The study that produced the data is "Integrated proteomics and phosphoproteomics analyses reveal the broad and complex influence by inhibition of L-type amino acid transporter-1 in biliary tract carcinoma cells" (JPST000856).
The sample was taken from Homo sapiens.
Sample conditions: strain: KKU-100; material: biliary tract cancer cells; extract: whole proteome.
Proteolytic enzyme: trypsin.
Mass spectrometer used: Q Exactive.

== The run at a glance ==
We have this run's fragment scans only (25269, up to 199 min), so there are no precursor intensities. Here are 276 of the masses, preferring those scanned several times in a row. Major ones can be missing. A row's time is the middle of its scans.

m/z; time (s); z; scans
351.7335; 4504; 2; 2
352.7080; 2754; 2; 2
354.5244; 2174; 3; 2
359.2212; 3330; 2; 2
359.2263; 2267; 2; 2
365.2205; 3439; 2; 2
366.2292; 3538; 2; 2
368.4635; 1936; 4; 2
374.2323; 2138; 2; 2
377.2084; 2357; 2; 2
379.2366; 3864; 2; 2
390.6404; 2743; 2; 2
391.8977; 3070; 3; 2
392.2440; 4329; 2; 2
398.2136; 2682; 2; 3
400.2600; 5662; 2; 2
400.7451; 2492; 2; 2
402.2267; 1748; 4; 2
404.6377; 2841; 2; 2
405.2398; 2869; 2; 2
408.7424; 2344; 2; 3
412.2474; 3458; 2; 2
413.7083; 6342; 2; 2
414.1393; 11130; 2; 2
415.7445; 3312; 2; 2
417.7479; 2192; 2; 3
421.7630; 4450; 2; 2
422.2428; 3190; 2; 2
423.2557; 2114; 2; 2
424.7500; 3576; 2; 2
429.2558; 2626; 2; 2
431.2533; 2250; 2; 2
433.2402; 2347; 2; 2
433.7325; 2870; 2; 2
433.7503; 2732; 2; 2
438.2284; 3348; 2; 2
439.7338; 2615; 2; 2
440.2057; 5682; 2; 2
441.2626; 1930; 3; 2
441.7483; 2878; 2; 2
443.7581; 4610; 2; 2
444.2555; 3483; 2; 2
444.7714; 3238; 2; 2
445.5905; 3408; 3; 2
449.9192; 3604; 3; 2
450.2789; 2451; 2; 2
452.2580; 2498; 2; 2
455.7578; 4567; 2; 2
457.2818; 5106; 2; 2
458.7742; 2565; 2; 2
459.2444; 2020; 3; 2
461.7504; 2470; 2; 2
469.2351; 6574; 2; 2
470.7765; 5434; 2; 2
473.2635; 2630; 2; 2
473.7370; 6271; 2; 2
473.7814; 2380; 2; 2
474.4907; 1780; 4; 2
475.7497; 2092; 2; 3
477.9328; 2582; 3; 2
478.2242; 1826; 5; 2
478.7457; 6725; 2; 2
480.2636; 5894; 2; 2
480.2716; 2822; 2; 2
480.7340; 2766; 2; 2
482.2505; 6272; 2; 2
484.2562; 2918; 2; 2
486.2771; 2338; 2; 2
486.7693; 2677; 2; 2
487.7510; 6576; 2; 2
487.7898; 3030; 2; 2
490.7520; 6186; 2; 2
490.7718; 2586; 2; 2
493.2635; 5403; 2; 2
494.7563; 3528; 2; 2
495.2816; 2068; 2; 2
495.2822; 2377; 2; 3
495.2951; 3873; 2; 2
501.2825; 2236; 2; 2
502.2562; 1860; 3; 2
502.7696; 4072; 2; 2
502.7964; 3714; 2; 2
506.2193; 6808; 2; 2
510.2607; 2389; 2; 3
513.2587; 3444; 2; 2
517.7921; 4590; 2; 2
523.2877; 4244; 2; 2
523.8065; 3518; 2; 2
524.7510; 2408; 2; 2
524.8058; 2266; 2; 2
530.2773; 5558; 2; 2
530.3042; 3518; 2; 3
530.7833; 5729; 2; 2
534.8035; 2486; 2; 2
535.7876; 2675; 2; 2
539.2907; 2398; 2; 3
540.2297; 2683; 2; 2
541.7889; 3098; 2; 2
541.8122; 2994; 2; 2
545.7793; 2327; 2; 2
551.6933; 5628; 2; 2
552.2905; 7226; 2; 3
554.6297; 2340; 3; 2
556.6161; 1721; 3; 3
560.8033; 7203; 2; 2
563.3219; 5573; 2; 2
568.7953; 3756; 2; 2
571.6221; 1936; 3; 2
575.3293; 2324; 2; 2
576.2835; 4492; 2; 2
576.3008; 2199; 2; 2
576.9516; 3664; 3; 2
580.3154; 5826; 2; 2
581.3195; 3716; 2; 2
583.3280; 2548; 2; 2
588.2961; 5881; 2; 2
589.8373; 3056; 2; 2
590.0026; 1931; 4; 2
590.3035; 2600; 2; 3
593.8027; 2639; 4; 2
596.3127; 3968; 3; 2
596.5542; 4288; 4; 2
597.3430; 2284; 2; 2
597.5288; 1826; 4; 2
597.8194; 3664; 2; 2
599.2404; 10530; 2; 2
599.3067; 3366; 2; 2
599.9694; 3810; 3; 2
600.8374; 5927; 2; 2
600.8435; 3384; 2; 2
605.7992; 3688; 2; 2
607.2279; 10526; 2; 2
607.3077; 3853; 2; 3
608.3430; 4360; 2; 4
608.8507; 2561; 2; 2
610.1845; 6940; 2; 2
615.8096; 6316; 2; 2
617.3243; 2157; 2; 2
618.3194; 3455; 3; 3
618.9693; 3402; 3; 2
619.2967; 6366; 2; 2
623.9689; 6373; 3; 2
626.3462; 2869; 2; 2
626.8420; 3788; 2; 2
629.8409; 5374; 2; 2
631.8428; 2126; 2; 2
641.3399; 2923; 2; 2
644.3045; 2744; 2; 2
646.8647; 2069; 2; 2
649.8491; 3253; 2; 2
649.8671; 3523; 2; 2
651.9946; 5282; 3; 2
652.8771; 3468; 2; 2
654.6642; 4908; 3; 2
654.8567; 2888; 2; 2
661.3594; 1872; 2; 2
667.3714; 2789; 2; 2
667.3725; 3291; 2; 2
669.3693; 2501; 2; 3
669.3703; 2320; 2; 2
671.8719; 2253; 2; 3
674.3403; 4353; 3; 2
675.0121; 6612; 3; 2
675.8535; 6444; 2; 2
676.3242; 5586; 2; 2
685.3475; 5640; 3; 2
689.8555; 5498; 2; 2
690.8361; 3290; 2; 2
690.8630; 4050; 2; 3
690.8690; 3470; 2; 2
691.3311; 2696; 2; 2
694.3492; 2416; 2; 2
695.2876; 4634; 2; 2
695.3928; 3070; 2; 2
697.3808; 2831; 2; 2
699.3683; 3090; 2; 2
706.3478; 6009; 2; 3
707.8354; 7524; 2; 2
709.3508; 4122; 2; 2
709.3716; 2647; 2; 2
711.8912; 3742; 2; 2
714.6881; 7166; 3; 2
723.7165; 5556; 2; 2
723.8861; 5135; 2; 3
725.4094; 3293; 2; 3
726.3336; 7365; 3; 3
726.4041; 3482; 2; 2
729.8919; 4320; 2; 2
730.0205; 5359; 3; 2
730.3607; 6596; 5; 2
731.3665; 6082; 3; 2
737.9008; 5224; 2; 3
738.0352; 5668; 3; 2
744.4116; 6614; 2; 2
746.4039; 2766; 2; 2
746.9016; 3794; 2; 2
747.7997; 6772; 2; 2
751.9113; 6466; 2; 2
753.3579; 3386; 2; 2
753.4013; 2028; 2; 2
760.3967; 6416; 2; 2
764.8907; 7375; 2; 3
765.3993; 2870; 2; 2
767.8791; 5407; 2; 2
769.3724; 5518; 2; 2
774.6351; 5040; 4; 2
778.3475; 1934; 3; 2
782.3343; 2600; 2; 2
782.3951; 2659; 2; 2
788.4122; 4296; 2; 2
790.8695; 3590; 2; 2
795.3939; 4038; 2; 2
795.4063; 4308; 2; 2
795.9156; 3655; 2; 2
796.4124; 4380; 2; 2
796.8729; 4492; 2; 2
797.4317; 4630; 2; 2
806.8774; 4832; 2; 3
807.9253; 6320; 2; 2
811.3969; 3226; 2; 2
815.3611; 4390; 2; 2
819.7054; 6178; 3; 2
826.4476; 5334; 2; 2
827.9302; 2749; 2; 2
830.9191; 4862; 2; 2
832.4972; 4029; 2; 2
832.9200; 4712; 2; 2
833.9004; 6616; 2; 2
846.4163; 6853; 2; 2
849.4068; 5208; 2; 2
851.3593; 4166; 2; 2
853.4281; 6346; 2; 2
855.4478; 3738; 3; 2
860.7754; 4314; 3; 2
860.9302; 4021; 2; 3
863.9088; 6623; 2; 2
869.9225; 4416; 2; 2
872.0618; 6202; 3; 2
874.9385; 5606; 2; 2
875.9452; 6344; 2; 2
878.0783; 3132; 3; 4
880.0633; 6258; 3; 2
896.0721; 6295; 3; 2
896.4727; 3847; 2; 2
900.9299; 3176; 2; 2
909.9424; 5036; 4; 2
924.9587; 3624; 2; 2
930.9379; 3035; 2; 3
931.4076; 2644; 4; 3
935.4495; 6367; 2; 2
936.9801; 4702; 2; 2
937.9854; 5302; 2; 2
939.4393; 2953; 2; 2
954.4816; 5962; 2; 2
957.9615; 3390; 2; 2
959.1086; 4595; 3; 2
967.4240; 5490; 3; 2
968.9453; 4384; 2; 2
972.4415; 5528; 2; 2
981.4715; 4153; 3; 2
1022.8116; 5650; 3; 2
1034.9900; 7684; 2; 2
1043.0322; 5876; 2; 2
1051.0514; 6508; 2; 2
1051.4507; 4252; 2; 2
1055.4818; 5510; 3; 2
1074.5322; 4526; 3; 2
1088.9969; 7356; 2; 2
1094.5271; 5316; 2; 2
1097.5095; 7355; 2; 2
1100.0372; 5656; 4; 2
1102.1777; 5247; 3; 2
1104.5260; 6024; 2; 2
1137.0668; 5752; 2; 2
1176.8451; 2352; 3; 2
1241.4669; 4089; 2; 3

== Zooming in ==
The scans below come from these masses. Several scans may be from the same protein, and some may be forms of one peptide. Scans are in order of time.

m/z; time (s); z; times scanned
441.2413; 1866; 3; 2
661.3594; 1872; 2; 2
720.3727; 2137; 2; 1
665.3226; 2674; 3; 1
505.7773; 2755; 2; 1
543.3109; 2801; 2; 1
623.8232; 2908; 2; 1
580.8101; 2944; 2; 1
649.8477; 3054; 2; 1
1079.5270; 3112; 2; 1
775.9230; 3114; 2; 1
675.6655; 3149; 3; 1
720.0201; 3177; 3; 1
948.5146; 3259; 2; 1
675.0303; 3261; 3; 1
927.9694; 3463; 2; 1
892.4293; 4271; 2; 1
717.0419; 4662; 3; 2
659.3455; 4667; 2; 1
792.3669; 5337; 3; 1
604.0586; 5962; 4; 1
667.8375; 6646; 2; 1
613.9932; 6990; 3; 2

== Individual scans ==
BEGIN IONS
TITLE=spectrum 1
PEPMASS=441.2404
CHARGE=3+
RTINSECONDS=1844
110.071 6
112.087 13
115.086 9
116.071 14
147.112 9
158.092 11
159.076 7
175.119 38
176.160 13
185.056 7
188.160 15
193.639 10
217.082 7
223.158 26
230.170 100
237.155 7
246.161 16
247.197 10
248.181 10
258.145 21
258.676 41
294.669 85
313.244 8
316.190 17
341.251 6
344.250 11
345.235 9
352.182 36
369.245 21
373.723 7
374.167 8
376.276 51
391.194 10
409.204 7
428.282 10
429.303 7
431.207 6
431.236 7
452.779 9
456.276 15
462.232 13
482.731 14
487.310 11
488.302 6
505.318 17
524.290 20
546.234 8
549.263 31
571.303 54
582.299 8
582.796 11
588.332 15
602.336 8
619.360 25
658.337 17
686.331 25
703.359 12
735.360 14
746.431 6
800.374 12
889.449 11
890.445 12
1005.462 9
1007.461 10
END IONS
Likeliest peptide: (+229.16)-RSDDNEK(+229.16), confident
Peak labels: 376.276 (y_1); 505.318 (y_2); 619.360 (y_3); 193.639 (b_1²⁺); 237.155 (b_2²⁺); 588.332 (b_3); 294.669 (b_3²⁺); 703.359 (b_4); 352.182 (b_4²⁺); 409.204 (b_5²⁺); 487.310 (y_2-H2O); 602.336 (y_3-NH3); 456.276 (b_2-NH3); 571.303 (b_3-NH3); 686.331 (b_4-NH3); 800.374 (b_5-NH3); 112.087 (R-NH3 immonium); 230.170 (whole tag)
Apparently also in the isolation window: (+229.16)-RSDSVSASER (3+, m/z 441.57): 175.119 (y_1); 391.194 (y_3); 462.232 (y_4); 549.263 (y_5); 735.360 (y_7)

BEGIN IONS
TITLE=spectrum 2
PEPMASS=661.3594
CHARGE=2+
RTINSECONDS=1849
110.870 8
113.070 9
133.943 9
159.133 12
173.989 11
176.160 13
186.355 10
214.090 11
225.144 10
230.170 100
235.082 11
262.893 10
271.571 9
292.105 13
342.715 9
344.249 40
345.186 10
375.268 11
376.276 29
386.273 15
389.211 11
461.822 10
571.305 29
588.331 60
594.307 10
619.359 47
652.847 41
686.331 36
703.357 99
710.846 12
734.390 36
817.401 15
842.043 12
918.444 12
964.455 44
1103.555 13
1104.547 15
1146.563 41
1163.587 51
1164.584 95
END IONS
Same neutral mass as scan 1, in a different charge state and at about the same time. Shared peaks include that scan's b_3, b_4, y_1 and y_3.
Likeliest peptide: (+229.16)-RSDDNEK(+229.16), probable
Peak labels: 376.276 (y_1); 619.359 (y_3); 734.390 (y_4); 386.273 (b_1); 588.331 (b_3); 703.357 (b_4); 817.401 (b_5); 918.444 (y_6-H2O); 571.305 (b_3-NH3); 686.331 (b_4-NH3); 652.847 (parent-NH3²⁺); 230.170 (whole tag)

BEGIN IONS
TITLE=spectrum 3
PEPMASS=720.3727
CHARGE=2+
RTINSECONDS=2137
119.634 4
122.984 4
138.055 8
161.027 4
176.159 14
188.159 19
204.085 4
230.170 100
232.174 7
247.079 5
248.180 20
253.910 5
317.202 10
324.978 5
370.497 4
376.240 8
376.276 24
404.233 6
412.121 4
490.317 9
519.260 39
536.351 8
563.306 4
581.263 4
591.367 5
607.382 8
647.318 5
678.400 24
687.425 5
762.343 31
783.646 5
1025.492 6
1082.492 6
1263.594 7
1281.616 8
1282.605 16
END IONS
Likeliest peptide: (+229.16)-SSDQDSTNK(+229.16), confident
Peak labels: 376.276 (y_1); 490.317 (y_2); 591.367 (y_3); 678.400 (y_4); 317.202 (b_1); 404.233 (b_2); 519.260 (b_3); 647.318 (b_4); 762.343 (b_5); 376.240 (a_2); 230.170 (whole tag)

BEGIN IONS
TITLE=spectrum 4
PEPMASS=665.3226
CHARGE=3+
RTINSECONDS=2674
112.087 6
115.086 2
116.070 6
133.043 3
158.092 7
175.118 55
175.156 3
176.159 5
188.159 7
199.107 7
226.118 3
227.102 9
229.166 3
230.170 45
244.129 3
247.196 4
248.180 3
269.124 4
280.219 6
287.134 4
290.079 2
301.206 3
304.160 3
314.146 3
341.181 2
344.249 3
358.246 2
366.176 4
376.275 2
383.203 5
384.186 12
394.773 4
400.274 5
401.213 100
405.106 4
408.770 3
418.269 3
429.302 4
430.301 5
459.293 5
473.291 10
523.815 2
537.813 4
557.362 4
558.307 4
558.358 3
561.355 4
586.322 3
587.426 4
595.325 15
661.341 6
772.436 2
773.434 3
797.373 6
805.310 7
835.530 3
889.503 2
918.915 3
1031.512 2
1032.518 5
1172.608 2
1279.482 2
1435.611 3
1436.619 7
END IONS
Likeliest peptide: (+229.16)-K(+229.16)QTEEDC(+57.02)EDPER, confident
Peak labels: 175.118 (y_1); 304.160 (y_2); 401.213 (y_3); 805.310 (y_6); 1279.482 (y_10); 587.426 (b_1); 358.246 (b_2²⁺); 408.770 (b_3²⁺); 473.291 (b_4²⁺); 537.813 (b_5²⁺); 595.325 (b_6²⁺); 797.373 (b_9²⁺); 158.092 (y_1-NH3); 287.134 (y_2-NH3); 383.203 (y_3-H2O); 384.186 (y_3-NH3); 1172.608 (b_6-NH3); 586.322 (b_6-H2O²⁺); 199.107 (internal PE-CO); 227.102 (internal PE); 290.079 (internal C(+57.02)E); 405.106 (internal EDC(+57.02)); 112.087 (R-NH3 immonium); 133.043 (C(cam) immonium); 230.170 (whole tag)

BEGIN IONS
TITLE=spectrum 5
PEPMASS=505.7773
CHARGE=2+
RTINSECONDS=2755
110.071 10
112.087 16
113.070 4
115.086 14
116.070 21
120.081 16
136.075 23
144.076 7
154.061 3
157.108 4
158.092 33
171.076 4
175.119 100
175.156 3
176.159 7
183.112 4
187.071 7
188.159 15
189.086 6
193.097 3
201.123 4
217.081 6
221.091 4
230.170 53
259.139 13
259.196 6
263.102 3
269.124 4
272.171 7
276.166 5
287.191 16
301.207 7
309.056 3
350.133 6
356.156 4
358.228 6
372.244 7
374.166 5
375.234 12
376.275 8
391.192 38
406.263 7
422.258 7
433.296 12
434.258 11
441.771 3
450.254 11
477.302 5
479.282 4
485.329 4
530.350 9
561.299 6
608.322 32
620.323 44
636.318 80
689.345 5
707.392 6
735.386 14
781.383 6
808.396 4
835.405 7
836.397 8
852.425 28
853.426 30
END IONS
Likeliest peptide: (+229.16)-GYGEVTR, probable
Peak labels: 175.119 (y_1); 276.166 (y_2); 375.234 (y_3); 561.299 (y_5); 287.191 (b_1); 450.254 (b_2); 636.318 (b_4); 735.386 (b_5); 157.108 (y_1-H2O); 158.092 (y_1-NH3); 259.139 (y_2-NH3); 259.196 (a_1); 422.258 (a_2); 479.282 (a_3); 608.322 (a_4); 707.392 (a_5); 350.133 (internal YGE); 112.087 (R-NH3 immonium); 136.075 (Y immonium); 230.170 (whole tag)

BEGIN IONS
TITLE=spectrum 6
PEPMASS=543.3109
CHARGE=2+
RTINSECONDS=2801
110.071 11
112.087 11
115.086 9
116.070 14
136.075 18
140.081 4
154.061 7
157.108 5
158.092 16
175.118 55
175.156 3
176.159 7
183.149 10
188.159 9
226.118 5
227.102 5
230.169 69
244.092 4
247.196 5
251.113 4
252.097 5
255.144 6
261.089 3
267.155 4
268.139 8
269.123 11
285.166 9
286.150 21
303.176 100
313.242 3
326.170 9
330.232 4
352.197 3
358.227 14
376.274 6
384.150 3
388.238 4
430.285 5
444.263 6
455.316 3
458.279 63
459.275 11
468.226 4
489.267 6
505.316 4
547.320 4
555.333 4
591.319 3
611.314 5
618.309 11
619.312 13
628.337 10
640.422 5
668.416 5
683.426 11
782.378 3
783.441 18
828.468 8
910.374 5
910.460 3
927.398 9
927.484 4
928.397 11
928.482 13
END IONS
Likeliest peptide: (+229.16)-IDPINER, unlikely
Peak labels: 175.118 (y_1); 628.337 (y_5); 458.279 (b_2); 555.333 (b_3); 668.416 (b_4); 157.108 (y_1-H2O); 158.092 (y_1-NH3); 286.150 (y_2-H2O); 611.314 (y_5-NH3); 430.285 (a_2); 640.422 (a_4); 326.170 (internal DPI); 112.087 (R-NH3 immonium); 230.169 (whole tag)

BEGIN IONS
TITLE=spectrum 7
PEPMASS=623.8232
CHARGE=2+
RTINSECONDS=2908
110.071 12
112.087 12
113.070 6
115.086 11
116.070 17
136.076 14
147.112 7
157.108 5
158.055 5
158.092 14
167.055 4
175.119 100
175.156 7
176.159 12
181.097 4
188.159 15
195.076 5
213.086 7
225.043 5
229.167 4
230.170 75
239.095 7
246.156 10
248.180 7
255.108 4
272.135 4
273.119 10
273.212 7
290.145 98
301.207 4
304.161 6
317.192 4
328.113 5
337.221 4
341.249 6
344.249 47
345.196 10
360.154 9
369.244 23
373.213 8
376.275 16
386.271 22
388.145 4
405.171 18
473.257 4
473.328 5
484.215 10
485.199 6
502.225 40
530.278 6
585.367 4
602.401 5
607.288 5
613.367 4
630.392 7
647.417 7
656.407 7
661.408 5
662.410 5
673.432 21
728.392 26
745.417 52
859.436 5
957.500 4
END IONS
Likeliest peptide: (+229.16)-RPFDPN(+0.98)DR, confident
Peak labels: 175.119 (y_1); 290.145 (y_2); 405.171 (y_3); 502.225 (y_4); 386.271 (b_1); 630.392 (b_3); 745.417 (b_4); 373.213 (b_4²⁺); 957.500 (b_6); 157.108 (y_1-H2O); 158.092 (y_1-NH3); 272.135 (y_2-H2O); 273.119 (y_2-NH3); 388.145 (y_3-NH3); 484.215 (y_4-H2O); 485.199 (y_4-NH3); 613.367 (b_3-NH3); 728.392 (b_4-NH3); 602.401 (a_3); 213.086 (internal DP); 328.113 (internal DPN(+0.98)); 360.154 (internal PFD); 112.087 (R-NH3 immonium); 230.170 (whole tag)

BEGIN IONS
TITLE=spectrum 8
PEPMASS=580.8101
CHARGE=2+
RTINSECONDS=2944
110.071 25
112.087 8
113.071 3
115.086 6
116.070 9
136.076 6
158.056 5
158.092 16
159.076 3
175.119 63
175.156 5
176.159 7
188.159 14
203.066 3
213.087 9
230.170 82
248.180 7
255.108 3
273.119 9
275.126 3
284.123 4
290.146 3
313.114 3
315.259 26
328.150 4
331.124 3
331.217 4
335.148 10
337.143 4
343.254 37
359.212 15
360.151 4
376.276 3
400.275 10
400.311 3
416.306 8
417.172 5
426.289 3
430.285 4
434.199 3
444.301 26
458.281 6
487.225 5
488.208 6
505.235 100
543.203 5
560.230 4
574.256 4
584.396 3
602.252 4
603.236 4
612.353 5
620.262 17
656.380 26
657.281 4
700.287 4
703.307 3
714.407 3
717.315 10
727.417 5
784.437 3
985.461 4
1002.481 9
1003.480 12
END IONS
Likeliest peptide: (+229.16)-LTPN(+0.98)AGSDR, confident
Peak labels: 175.119 (y_1); 290.146 (y_2); 434.199 (y_4); 505.235 (y_5); 620.262 (y_6); 717.315 (y_7); 343.254 (b_1); 444.301 (b_2); 656.380 (b_4); 727.417 (b_5); 784.437 (b_6); 158.092 (y_1-NH3); 273.119 (y_2-NH3); 360.151 (y_3-NH3); 417.172 (y_4-NH3); 487.225 (y_5-H2O); 488.208 (y_5-NH3); 602.252 (y_6-H2O); 603.236 (y_6-NH3); 700.287 (y_7-NH3); 426.289 (b_2-H2O); 315.259 (a_1); 416.306 (a_2); 203.066 (internal SD); 213.087 (internal PN(+0.98)); 284.123 (internal PN(+0.98)A); 331.124 (internal N(+0.98)AGS); 543.203 (internal PN(+0.98)AGSD); 112.087 (R-NH3 immonium); 230.170 (whole tag)

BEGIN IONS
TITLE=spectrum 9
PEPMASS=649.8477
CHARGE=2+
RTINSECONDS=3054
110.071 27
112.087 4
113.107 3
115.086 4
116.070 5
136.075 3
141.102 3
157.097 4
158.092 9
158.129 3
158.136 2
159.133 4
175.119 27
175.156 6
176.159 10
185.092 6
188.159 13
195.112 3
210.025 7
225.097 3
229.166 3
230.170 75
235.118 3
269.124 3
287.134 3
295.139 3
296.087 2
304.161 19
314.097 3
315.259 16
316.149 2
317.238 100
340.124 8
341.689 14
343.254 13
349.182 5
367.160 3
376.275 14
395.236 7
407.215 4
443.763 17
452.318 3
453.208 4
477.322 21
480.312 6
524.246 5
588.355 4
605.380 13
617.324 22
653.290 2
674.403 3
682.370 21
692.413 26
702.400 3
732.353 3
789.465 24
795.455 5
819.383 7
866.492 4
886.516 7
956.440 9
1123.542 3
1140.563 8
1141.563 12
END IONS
Likeliest peptide: (+229.16)-IHSDLAEER, confident
Peak labels: 175.119 (y_1); 304.161 (y_2); 617.324 (y_5); 732.353 (y_6); 819.383 (y_7); 956.440 (y_8); 343.254 (b_1); 480.312 (b_2); 682.370 (b_4); 341.689 (b_4²⁺); 795.455 (b_5); 866.492 (b_6); 158.092 (y_1-NH3); 287.134 (y_2-NH3); 315.259 (a_1); 452.318 (a_2); 316.149 (internal SDL); 340.124 (internal HSD); 453.208 (internal HSDL); 110.071 (H immonium); 112.087 (R-NH3 immonium); 230.170 (whole tag)

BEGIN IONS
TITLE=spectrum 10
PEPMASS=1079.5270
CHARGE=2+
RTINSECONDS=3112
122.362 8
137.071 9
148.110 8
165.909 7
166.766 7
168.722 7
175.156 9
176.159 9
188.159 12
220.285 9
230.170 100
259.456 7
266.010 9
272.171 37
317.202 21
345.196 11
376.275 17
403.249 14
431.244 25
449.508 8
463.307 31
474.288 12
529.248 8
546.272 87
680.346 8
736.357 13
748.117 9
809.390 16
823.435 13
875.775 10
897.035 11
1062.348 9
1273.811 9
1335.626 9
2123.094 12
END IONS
Likeliest peptide: (+229.16)-SNDSETSSVAQSGSESK(+229.16), probable
Peak labels: 376.275 (y_1); 463.307 (y_2); 823.435 (y_6); 317.202 (b_1); 431.244 (b_2); 546.272 (b_3); 1335.626 (b_11); 529.248 (b_3-NH3); 403.249 (a_2); 230.170 (whole tag)

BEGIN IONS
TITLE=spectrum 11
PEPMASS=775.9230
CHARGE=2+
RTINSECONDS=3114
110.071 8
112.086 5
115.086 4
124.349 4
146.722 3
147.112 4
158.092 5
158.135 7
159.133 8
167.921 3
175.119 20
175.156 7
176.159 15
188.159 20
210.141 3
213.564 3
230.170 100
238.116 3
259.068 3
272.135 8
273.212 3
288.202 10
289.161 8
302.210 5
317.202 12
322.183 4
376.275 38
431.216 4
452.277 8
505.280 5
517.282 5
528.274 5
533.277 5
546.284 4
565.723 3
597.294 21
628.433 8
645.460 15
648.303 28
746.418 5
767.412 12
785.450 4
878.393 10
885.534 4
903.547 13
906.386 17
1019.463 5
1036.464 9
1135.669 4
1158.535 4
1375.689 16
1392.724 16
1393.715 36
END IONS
Likeliest peptide: (+229.16)-SSEDEELRK(+229.16), confident
Peak labels: 376.275 (y_1); 645.460 (y_3); 903.547 (y_5); 452.277 (y_5²⁺); 317.202 (b_1); 533.277 (b_3); 648.303 (b_4); 906.386 (b_6); 1019.463 (b_7); 628.433 (y_3-NH3); 885.534 (y_5-H2O); 1158.535 (b_8-NH3); 505.280 (a_3); 878.393 (a_6); 767.412 (parent-NH3²⁺); 528.274 (internal EELR); 112.086 (R-NH3 immonium); 230.170 (whole tag)

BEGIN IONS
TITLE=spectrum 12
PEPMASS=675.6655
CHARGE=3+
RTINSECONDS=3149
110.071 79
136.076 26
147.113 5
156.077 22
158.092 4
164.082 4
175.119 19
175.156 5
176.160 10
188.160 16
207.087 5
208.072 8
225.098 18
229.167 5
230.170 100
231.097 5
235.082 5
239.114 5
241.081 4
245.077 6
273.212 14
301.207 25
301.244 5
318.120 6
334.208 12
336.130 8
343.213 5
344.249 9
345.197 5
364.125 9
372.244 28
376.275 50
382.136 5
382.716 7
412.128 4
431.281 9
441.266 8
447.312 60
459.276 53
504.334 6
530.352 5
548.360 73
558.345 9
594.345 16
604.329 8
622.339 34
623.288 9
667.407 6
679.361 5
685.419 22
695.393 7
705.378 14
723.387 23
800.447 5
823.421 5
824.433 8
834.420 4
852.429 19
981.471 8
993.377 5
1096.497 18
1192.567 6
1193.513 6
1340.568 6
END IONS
Likeliest peptide: (+229.16)-AASYTEEDEN(+0.98)HTAK(+229.16), confident
Peak labels: 376.275 (y_1); 447.312 (y_2); 548.360 (y_3); 685.419 (y_4); 343.213 (y_4²⁺); 800.447 (y_5); 301.207 (b_1); 372.244 (b_2); 459.276 (b_3); 622.339 (b_4); 723.387 (b_5); 852.429 (b_6); 981.471 (b_7); 1096.497 (b_8); 1340.568 (b_10); 530.352 (y_3-H2O); 667.407 (y_4-H2O); 334.208 (y_4-H2O²⁺); 441.266 (b_3-H2O); 604.329 (b_4-H2O); 705.378 (b_5-H2O); 834.420 (b_6-H2O); 273.212 (a_1); 344.249 (a_2); 431.281 (a_3); 594.345 (a_4); 695.393 (a_5); 824.433 (a_6); 231.097 (internal TE); 239.114 (internal HT); 245.077 (internal ED); 364.125 (internal EN(+0.98)H-H2O); 382.136 (internal EN(+0.98)H); 110.071 (H immonium); 136.076 (Y immonium); 230.170 (whole tag)

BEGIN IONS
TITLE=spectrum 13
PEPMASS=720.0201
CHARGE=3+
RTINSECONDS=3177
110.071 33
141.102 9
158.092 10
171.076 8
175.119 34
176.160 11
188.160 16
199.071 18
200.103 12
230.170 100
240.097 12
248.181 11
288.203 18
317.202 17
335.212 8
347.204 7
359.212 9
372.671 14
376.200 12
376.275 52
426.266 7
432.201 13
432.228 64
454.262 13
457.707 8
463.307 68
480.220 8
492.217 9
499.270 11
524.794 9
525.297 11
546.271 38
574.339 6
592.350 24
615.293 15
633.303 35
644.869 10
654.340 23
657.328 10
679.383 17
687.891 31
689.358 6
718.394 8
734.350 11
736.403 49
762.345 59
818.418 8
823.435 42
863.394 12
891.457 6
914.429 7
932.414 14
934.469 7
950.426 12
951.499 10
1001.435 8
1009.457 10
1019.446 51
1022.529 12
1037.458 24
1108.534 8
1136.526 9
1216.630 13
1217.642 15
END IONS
Same neutral mass as scan 10, in a different charge state. Shared peaks include that scan's b_1, b_3, y_1, y_2 and y_6.
Likeliest peptide: (+229.16)-SNDSETSSVAQSGSESK(+229.16), confident
Peak labels: 376.275 (y_1); 463.307 (y_2); 592.350 (y_3); 679.383 (y_4); 736.403 (y_5); 823.435 (y_6); 951.499 (y_7); 1022.529 (y_8); 317.202 (b_1); 546.271 (b_3); 633.303 (b_4); 762.345 (b_5); 863.394 (b_6); 950.426 (b_7); 1037.458 (b_8); 1136.526 (b_9); 574.339 (y_3-H2O); 718.394 (y_5-H2O); 934.469 (y_7-NH3); 615.293 (b_4-H2O); 932.414 (b_7-H2O); 1019.446 (b_8-H2O); 734.350 (a_5); 1009.457 (a_8); 1108.534 (a_9); 200.103 (internal AQ); 230.170 (whole tag)

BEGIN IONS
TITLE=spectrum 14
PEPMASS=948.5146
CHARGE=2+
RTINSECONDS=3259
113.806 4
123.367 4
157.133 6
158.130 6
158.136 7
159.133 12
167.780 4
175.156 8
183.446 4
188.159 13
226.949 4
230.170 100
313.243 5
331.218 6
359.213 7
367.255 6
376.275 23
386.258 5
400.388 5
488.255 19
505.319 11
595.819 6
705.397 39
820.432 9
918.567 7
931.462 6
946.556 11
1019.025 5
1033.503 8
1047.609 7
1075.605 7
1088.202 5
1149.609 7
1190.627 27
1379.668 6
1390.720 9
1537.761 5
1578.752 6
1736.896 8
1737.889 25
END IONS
Likeliest peptide: (+229.16)-EETK(+229.16)EDAEEK(+229.16) via the M+1 peak, confident
Peak labels: 376.275 (y_1); 505.319 (y_2); 705.397 (y_4); 820.432 (y_5); 359.213 (b_1); 488.255 (b_2); 946.556 (b_4); 1075.605 (b_5); 1190.627 (b_6); 595.819 (b_6²⁺); 1390.720 (b_8); 931.462 (y_6-H2O); 331.218 (a_1); 918.567 (a_4); 1047.609 (a_5); 230.170 (whole tag)

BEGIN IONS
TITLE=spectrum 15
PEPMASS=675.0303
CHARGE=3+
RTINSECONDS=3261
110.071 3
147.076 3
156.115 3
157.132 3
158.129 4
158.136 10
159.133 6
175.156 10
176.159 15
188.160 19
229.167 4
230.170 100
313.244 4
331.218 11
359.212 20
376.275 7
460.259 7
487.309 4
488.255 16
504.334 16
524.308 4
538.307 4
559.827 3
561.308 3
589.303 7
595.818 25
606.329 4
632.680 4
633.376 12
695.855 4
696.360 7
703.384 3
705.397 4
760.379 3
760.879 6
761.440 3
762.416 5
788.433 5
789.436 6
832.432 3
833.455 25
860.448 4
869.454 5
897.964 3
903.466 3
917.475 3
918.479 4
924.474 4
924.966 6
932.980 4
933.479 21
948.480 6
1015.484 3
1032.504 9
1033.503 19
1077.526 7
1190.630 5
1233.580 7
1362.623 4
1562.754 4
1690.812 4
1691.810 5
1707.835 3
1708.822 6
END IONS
Likeliest peptide: (+229.16)-EETK(+229.16)EDAEEK(+229.16)Q, confident
Peak labels: 147.076 (y_1); 504.334 (y_2); 633.376 (y_3); 762.416 (y_4); 833.455 (y_5); 948.480 (y_6); 1077.526 (y_7); 359.212 (b_1); 488.255 (b_2); 589.303 (b_3); 538.307 (b_5²⁺); 1190.630 (b_6); 595.818 (b_6²⁺); 695.855 (b_8²⁺); 760.379 (b_9²⁺); 487.309 (y_2-NH3); 331.218 (a_1); 460.259 (a_2); 561.308 (a_3); 703.384 (internal TK(+229.16)ED); 230.170 (whole tag); 696.360 (b_8²⁺ isotope)

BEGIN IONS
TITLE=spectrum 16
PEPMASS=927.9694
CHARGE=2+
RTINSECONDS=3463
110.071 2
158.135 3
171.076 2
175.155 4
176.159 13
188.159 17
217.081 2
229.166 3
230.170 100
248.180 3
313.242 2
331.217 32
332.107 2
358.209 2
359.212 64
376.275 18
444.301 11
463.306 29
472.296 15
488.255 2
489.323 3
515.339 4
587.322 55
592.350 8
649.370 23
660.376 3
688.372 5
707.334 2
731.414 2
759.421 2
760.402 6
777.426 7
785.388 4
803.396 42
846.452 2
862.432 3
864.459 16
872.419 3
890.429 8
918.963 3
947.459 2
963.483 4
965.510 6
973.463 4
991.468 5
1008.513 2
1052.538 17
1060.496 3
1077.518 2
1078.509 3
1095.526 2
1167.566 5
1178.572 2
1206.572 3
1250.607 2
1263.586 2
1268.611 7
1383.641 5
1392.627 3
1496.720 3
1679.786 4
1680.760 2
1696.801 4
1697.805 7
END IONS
Likeliest peptide: (+229.16)-EIDTDSTSQGESK(+229.16), confident
Peak labels: 376.275 (y_1); 463.306 (y_2); 592.350 (y_3); 649.370 (y_4); 777.426 (y_5); 864.459 (y_6); 965.510 (y_7); 1052.538 (y_8); 1167.566 (y_9); 1268.611 (y_10); 1383.641 (y_11); 1496.720 (y_12); 359.212 (b_1); 472.296 (b_2); 587.322 (b_3); 688.372 (b_4); 803.396 (b_5); 890.429 (b_6); 991.468 (b_7); 1078.509 (b_8); 1206.572 (b_9); 1263.586 (b_10); 1392.627 (b_11); 759.421 (y_5-H2O); 760.402 (y_5-NH3); 846.452 (y_6-H2O); 1250.607 (y_10-H2O); 785.388 (b_5-H2O); 872.419 (b_6-H2O); 973.463 (b_7-H2O); 1060.496 (b_8-H2O); 331.217 (a_1); 444.301 (a_2); 660.376 (a_4); 862.432 (a_6); 963.483 (a_7); 1178.572 (a_9); 918.963 (parent-H2O²⁺); 217.081 (internal DT); 332.107 (internal DTD); 230.170 (whole tag)

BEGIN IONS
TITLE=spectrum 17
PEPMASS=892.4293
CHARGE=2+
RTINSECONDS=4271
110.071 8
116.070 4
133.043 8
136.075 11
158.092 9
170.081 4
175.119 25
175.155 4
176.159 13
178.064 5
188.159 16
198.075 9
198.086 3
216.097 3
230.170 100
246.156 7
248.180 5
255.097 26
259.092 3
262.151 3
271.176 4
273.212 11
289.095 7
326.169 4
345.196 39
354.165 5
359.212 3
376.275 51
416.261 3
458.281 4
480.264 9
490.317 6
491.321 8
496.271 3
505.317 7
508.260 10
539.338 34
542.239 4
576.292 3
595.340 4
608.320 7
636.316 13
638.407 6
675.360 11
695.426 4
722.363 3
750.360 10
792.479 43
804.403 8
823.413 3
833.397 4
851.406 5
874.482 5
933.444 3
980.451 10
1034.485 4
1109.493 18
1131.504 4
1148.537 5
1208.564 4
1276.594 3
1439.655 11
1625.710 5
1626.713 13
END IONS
Likeliest peptide: (+229.16)-DYQNTEEVC(+57.02)QLR, confident
Peak labels: 175.119 (y_1); 416.261 (y_3); 576.292 (y_4); 675.360 (y_5); 804.403 (y_6); 933.444 (y_7); 1034.485 (y_8); 1148.537 (y_9); 1276.594 (y_10); 1439.655 (y_11); 345.196 (b_1); 508.260 (b_2); 636.316 (b_3); 750.360 (b_4); 851.406 (b_5); 980.451 (b_6); 1109.493 (b_7); 1208.564 (b_8); 158.092 (y_1-NH3); 271.176 (y_2-NH3); 1131.504 (y_9-NH3); 833.397 (b_5-H2O); 480.264 (a_2); 608.320 (a_3); 722.363 (a_4); 823.413 (a_5); 133.043 (C(cam) immonium); 136.075 (Y immonium); 230.170 (whole tag)

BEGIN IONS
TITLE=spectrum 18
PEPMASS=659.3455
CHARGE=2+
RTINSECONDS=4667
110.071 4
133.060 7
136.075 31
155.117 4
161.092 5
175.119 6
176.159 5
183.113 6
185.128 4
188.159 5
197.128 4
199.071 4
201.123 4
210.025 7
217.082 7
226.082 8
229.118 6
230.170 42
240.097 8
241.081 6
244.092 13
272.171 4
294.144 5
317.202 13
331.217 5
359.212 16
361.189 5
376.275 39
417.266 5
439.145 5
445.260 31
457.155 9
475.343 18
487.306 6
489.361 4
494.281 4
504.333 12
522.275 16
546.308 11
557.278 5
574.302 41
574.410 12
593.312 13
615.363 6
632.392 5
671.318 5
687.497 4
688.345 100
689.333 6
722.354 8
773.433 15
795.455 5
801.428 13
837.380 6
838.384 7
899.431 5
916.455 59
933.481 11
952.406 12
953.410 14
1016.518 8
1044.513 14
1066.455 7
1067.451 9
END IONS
Likeliest peptide: (+229.16)-SQENIDQLAA, probable
Peak labels: 161.092 (y_2); 317.202 (b_1); 445.260 (b_2); 574.302 (b_3); 688.345 (b_4); 801.428 (b_5); 916.455 (b_6); 1044.513 (b_7); 557.278 (b_3-NH3); 671.318 (b_4-NH3); 899.431 (b_6-NH3); 417.266 (a_2); 546.308 (a_3); 773.433 (a_5); 1016.518 (a_7); 230.170 (whole tag)

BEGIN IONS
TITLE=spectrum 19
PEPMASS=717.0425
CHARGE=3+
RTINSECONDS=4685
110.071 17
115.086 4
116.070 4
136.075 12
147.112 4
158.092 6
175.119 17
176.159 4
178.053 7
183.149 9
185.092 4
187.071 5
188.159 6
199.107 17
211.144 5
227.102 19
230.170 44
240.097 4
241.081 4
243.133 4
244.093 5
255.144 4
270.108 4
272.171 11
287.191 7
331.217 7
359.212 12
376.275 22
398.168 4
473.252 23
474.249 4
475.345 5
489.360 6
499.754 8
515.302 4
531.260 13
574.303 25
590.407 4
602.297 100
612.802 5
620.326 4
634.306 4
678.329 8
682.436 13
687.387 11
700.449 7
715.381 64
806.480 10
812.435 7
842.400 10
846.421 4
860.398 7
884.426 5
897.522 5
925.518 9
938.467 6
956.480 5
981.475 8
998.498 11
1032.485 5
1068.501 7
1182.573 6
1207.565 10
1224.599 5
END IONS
Likeliest peptide: (+229.16)-ENELPLPEPEEQSRPR, confident
Peak labels: 175.119 (y_1); 272.171 (y_2); 515.302 (y_4); 998.498 (y_8); 499.754 (y_8²⁺); 1224.599 (y_10); 612.802 (y_10²⁺); 359.212 (b_1); 473.252 (b_2); 602.297 (b_3); 715.381 (b_4); 812.435 (b_5); 925.518 (b_6); 158.092 (y_1-NH3); 255.144 (y_2-NH3); 884.426 (y_7-NH3); 981.475 (y_8-NH3); 1207.565 (y_10-NH3); 331.217 (a_1); 574.303 (a_3); 687.387 (a_4); 897.522 (a_6); 183.149 (internal LP-CO); 199.107 (internal PE-CO); 211.144 (internal LP); 227.102 (internal PE); 243.133 (internal EL); 244.093 (internal NE); 230.170 (whole tag)

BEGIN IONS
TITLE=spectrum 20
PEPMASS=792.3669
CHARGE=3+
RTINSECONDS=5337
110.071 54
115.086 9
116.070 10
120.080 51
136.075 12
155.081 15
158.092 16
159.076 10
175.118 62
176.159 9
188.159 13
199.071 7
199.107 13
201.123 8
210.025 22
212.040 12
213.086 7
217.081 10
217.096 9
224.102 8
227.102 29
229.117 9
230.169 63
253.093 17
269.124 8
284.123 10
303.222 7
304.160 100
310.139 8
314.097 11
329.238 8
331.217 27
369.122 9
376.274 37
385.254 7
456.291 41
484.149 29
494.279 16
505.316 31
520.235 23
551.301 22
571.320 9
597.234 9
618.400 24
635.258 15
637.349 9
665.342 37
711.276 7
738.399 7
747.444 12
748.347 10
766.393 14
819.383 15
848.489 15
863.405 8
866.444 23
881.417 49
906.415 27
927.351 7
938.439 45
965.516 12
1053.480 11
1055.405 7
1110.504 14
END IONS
Likeliest peptide: (+229.16)-TYGNTDGPETGFSAIDTDER, confident
Peak labels: 175.118 (y_1); 304.160 (y_2); 520.235 (y_4); 635.258 (y_5); 748.347 (y_6); 819.383 (y_7); 906.415 (y_8); 1053.480 (y_9); 1110.504 (y_10); 331.217 (b_1); 494.279 (b_2); 551.301 (b_3); 665.342 (b_4); 766.393 (b_5); 881.417 (b_6); 938.439 (b_7); 158.092 (y_1-NH3); 863.405 (b_6-H2O); 303.222 (a_1); 637.349 (a_4); 738.399 (a_5); 155.081 (internal GP); 159.076 (internal TG); 199.071 (internal TD-H2O); 199.107 (internal PE-CO); 201.123 (internal ID-CO); 217.081 (internal TD); 227.102 (internal PE); 229.117 (internal ID); 284.123 (internal GPE); 120.080 (F immonium); 136.075 (Y immonium); 230.169 (whole tag)

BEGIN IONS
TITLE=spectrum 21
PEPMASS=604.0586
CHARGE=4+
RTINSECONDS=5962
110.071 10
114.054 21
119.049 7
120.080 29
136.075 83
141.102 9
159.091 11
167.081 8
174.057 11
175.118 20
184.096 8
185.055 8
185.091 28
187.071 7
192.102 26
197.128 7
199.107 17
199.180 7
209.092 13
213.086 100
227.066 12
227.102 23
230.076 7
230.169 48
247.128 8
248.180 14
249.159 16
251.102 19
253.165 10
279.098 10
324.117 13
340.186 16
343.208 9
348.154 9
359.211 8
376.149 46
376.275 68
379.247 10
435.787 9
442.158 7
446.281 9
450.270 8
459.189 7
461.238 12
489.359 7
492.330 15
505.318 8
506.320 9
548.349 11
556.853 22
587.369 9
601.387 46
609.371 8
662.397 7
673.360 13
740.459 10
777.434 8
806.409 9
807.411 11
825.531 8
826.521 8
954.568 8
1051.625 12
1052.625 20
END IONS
Likeliest peptide: (+42.01)-AEPDYIEDDNPELIRPQK(+229.16), confident
Peak labels: 376.275 (y_1); 601.387 (y_3); 379.247 (y_4²⁺); 253.165 (y_4³⁺); 435.787 (y_5²⁺); 492.330 (y_6²⁺); 556.853 (y_7²⁺); 662.397 (y_9²⁺); 777.434 (y_11²⁺); 114.054 (b_1); 740.459 (y_4-NH3); 340.186 (internal PEL); 376.149 (internal PDY); 442.158 (internal DDNP); 609.371 (internal PELIR); 136.075 (Y immonium); 230.169 (whole tag)

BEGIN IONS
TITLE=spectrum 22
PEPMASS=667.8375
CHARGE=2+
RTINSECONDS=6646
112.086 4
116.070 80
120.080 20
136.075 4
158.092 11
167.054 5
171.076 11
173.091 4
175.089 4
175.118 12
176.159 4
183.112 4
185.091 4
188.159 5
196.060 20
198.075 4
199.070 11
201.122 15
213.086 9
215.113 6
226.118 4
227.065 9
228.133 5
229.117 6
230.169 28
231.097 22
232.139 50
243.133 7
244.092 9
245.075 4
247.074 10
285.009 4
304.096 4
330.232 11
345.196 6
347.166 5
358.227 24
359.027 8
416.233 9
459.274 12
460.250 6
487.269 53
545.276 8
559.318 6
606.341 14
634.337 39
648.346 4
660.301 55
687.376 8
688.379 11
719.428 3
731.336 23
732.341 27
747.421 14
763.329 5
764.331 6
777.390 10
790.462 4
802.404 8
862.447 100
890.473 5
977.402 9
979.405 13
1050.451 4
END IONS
Likeliest peptide: (+229.16)-QEFLDIEDP, confident
Peak labels: 116.070 (y_1); 231.097 (y_2); 358.227 (b_1); 487.269 (b_2); 634.337 (b_3); 747.421 (b_4); 862.447 (b_5); 213.086 (y_2-H2O); 330.232 (a_1); 459.274 (a_2); 606.341 (a_3); 719.428 (a_4); 201.122 (internal LD-CO); 227.065 (internal ED-H2O); 229.117 (internal LD); 243.133 (internal IE); 245.075 (internal ED); 120.080 (F immonium); 230.169 (whole tag)

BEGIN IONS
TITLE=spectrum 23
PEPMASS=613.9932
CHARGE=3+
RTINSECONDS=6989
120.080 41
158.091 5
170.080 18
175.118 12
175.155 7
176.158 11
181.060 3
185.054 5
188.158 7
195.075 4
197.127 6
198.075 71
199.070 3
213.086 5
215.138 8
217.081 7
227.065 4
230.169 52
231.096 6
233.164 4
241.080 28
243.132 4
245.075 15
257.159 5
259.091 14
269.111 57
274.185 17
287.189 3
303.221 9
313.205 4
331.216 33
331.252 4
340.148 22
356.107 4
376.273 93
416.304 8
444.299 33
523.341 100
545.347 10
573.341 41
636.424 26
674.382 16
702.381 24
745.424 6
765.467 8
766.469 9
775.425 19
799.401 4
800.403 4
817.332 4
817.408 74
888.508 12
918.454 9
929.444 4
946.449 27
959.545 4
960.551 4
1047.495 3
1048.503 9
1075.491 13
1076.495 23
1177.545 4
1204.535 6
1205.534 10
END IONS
Likeliest peptide: (+229.16)-TLEEDEEELFK(+229.16), confident
Peak labels: 376.273 (y_1); 523.341 (y_2); 636.424 (y_3); 765.467 (y_4); 331.216 (b_1); 444.299 (b_2); 573.341 (b_3); 702.381 (b_4); 817.408 (b_5); 946.449 (b_6); 1075.491 (b_7); 1204.535 (b_8); 799.401 (b_5-H2O); 303.221 (a_1); 416.304 (a_2); 545.347 (a_3); 918.454 (a_6); 1047.495 (a_7); 215.138 (internal LE-CO); 217.081 (internal ED-CO); 227.065 (internal ED-H2O); 231.096 (internal EE-CO); 241.080 (internal EE-H2O); 243.132 (internal LE); 245.075 (internal ED); 259.091 (internal EE); 120.080 (F immonium); 230.169 (whole tag)

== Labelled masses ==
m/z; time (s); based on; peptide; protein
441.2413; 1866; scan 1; (+229.16)-RSDDNEK(+229.16); AK2
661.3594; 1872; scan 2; (+229.16)-RSDDNEK(+229.16); AK2
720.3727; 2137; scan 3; (+229.16)-SSDQDSTNK(+229.16); ANKS1A
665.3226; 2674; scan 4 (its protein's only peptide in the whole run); (+229.16)-K(+229.16)QTEEDC(+57.02)EDPER; NRDE2 (rests on one peptide)
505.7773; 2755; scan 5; (+229.16)-GYGEVTR; TIMM21
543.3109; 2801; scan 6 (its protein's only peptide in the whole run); (+229.16)-IDPINER (only a guess); ATXN3L (or a close relative), if the peptide is right (rests on one peptide)
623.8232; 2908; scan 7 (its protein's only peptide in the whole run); (+229.16)-RPFDPN(+0.98)DR; SRSF7 (rests on one peptide)
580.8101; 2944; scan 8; (+229.16)-LTPN(+0.98)AGSDR; RANBP2
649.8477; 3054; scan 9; (+229.16)-IHSDLAEER; DSG2
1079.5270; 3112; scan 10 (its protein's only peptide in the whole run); (+229.16)-SNDSETSSVAQSGSESK(+229.16); RGPD1 (or a close relative) (rests on one peptide)
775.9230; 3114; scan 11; (+229.16)-SSEDEELRK(+229.16); PPP1R10
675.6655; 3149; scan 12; (+229.16)-AASYTEEDEN(+0.98)HTAK(+229.16); DSG2
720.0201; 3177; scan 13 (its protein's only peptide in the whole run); (+229.16)-SNDSETSSVAQSGSESK(+229.16); RGPD1 (or a close relative) (rests on one peptide)
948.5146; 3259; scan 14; (+229.16)-EETK(+229.16)EDAEEK(+229.16) via the M+1 peak; RANBP1
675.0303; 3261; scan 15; (+229.16)-EETK(+229.16)EDAEEK(+229.16)Q; RANBP1
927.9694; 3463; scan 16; (+229.16)-EIDTDSTSQGESK(+229.16); RANBP2
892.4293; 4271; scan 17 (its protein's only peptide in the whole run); (+229.16)-DYQNTEEVC(+57.02)QLR; KNTC1 (rests on one peptide)
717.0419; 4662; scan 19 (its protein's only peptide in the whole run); (+229.16)-ENELPLPEPEEQSRPR; KMT2B (rests on one peptide)
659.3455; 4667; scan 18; (+229.16)-SQENIDQLAA; HPF1
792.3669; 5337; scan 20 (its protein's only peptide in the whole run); (+229.16)-TYGNTDGPETGFSAIDTDER; CDK12 (rests on one peptide)
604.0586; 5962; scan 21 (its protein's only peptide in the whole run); (+42.01)-AEPDYIEDDNPELIRPQK(+229.16); FAM107B (rests on one peptide)
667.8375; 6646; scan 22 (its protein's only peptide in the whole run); (+229.16)-QEFLDIEDP; TIMP2 (rests on one peptide)
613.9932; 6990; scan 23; (+229.16)-TLEEDEEELFK(+229.16); RANBP1

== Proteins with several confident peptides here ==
- Scans 8 and 16: 2 peptides of E3 SUMO-protein ligase RanBP2 (RANBP2, P49792). These scans cover residues 1254-1262 and 2824-2836 of its 3224 residues.
- Scans 9 and 12: 2 peptides of Desmoglein-2 (DSG2, Q14126). These scans cover residues 73-81 and 780-793 of its 1118 residues.
- Scans 14, 15 and 23: 3 peptides of Ran-specific GTPase-activating protein (RANBP1, P43487). These scans cover residues 40-50 and 191-201 of its 201 residues.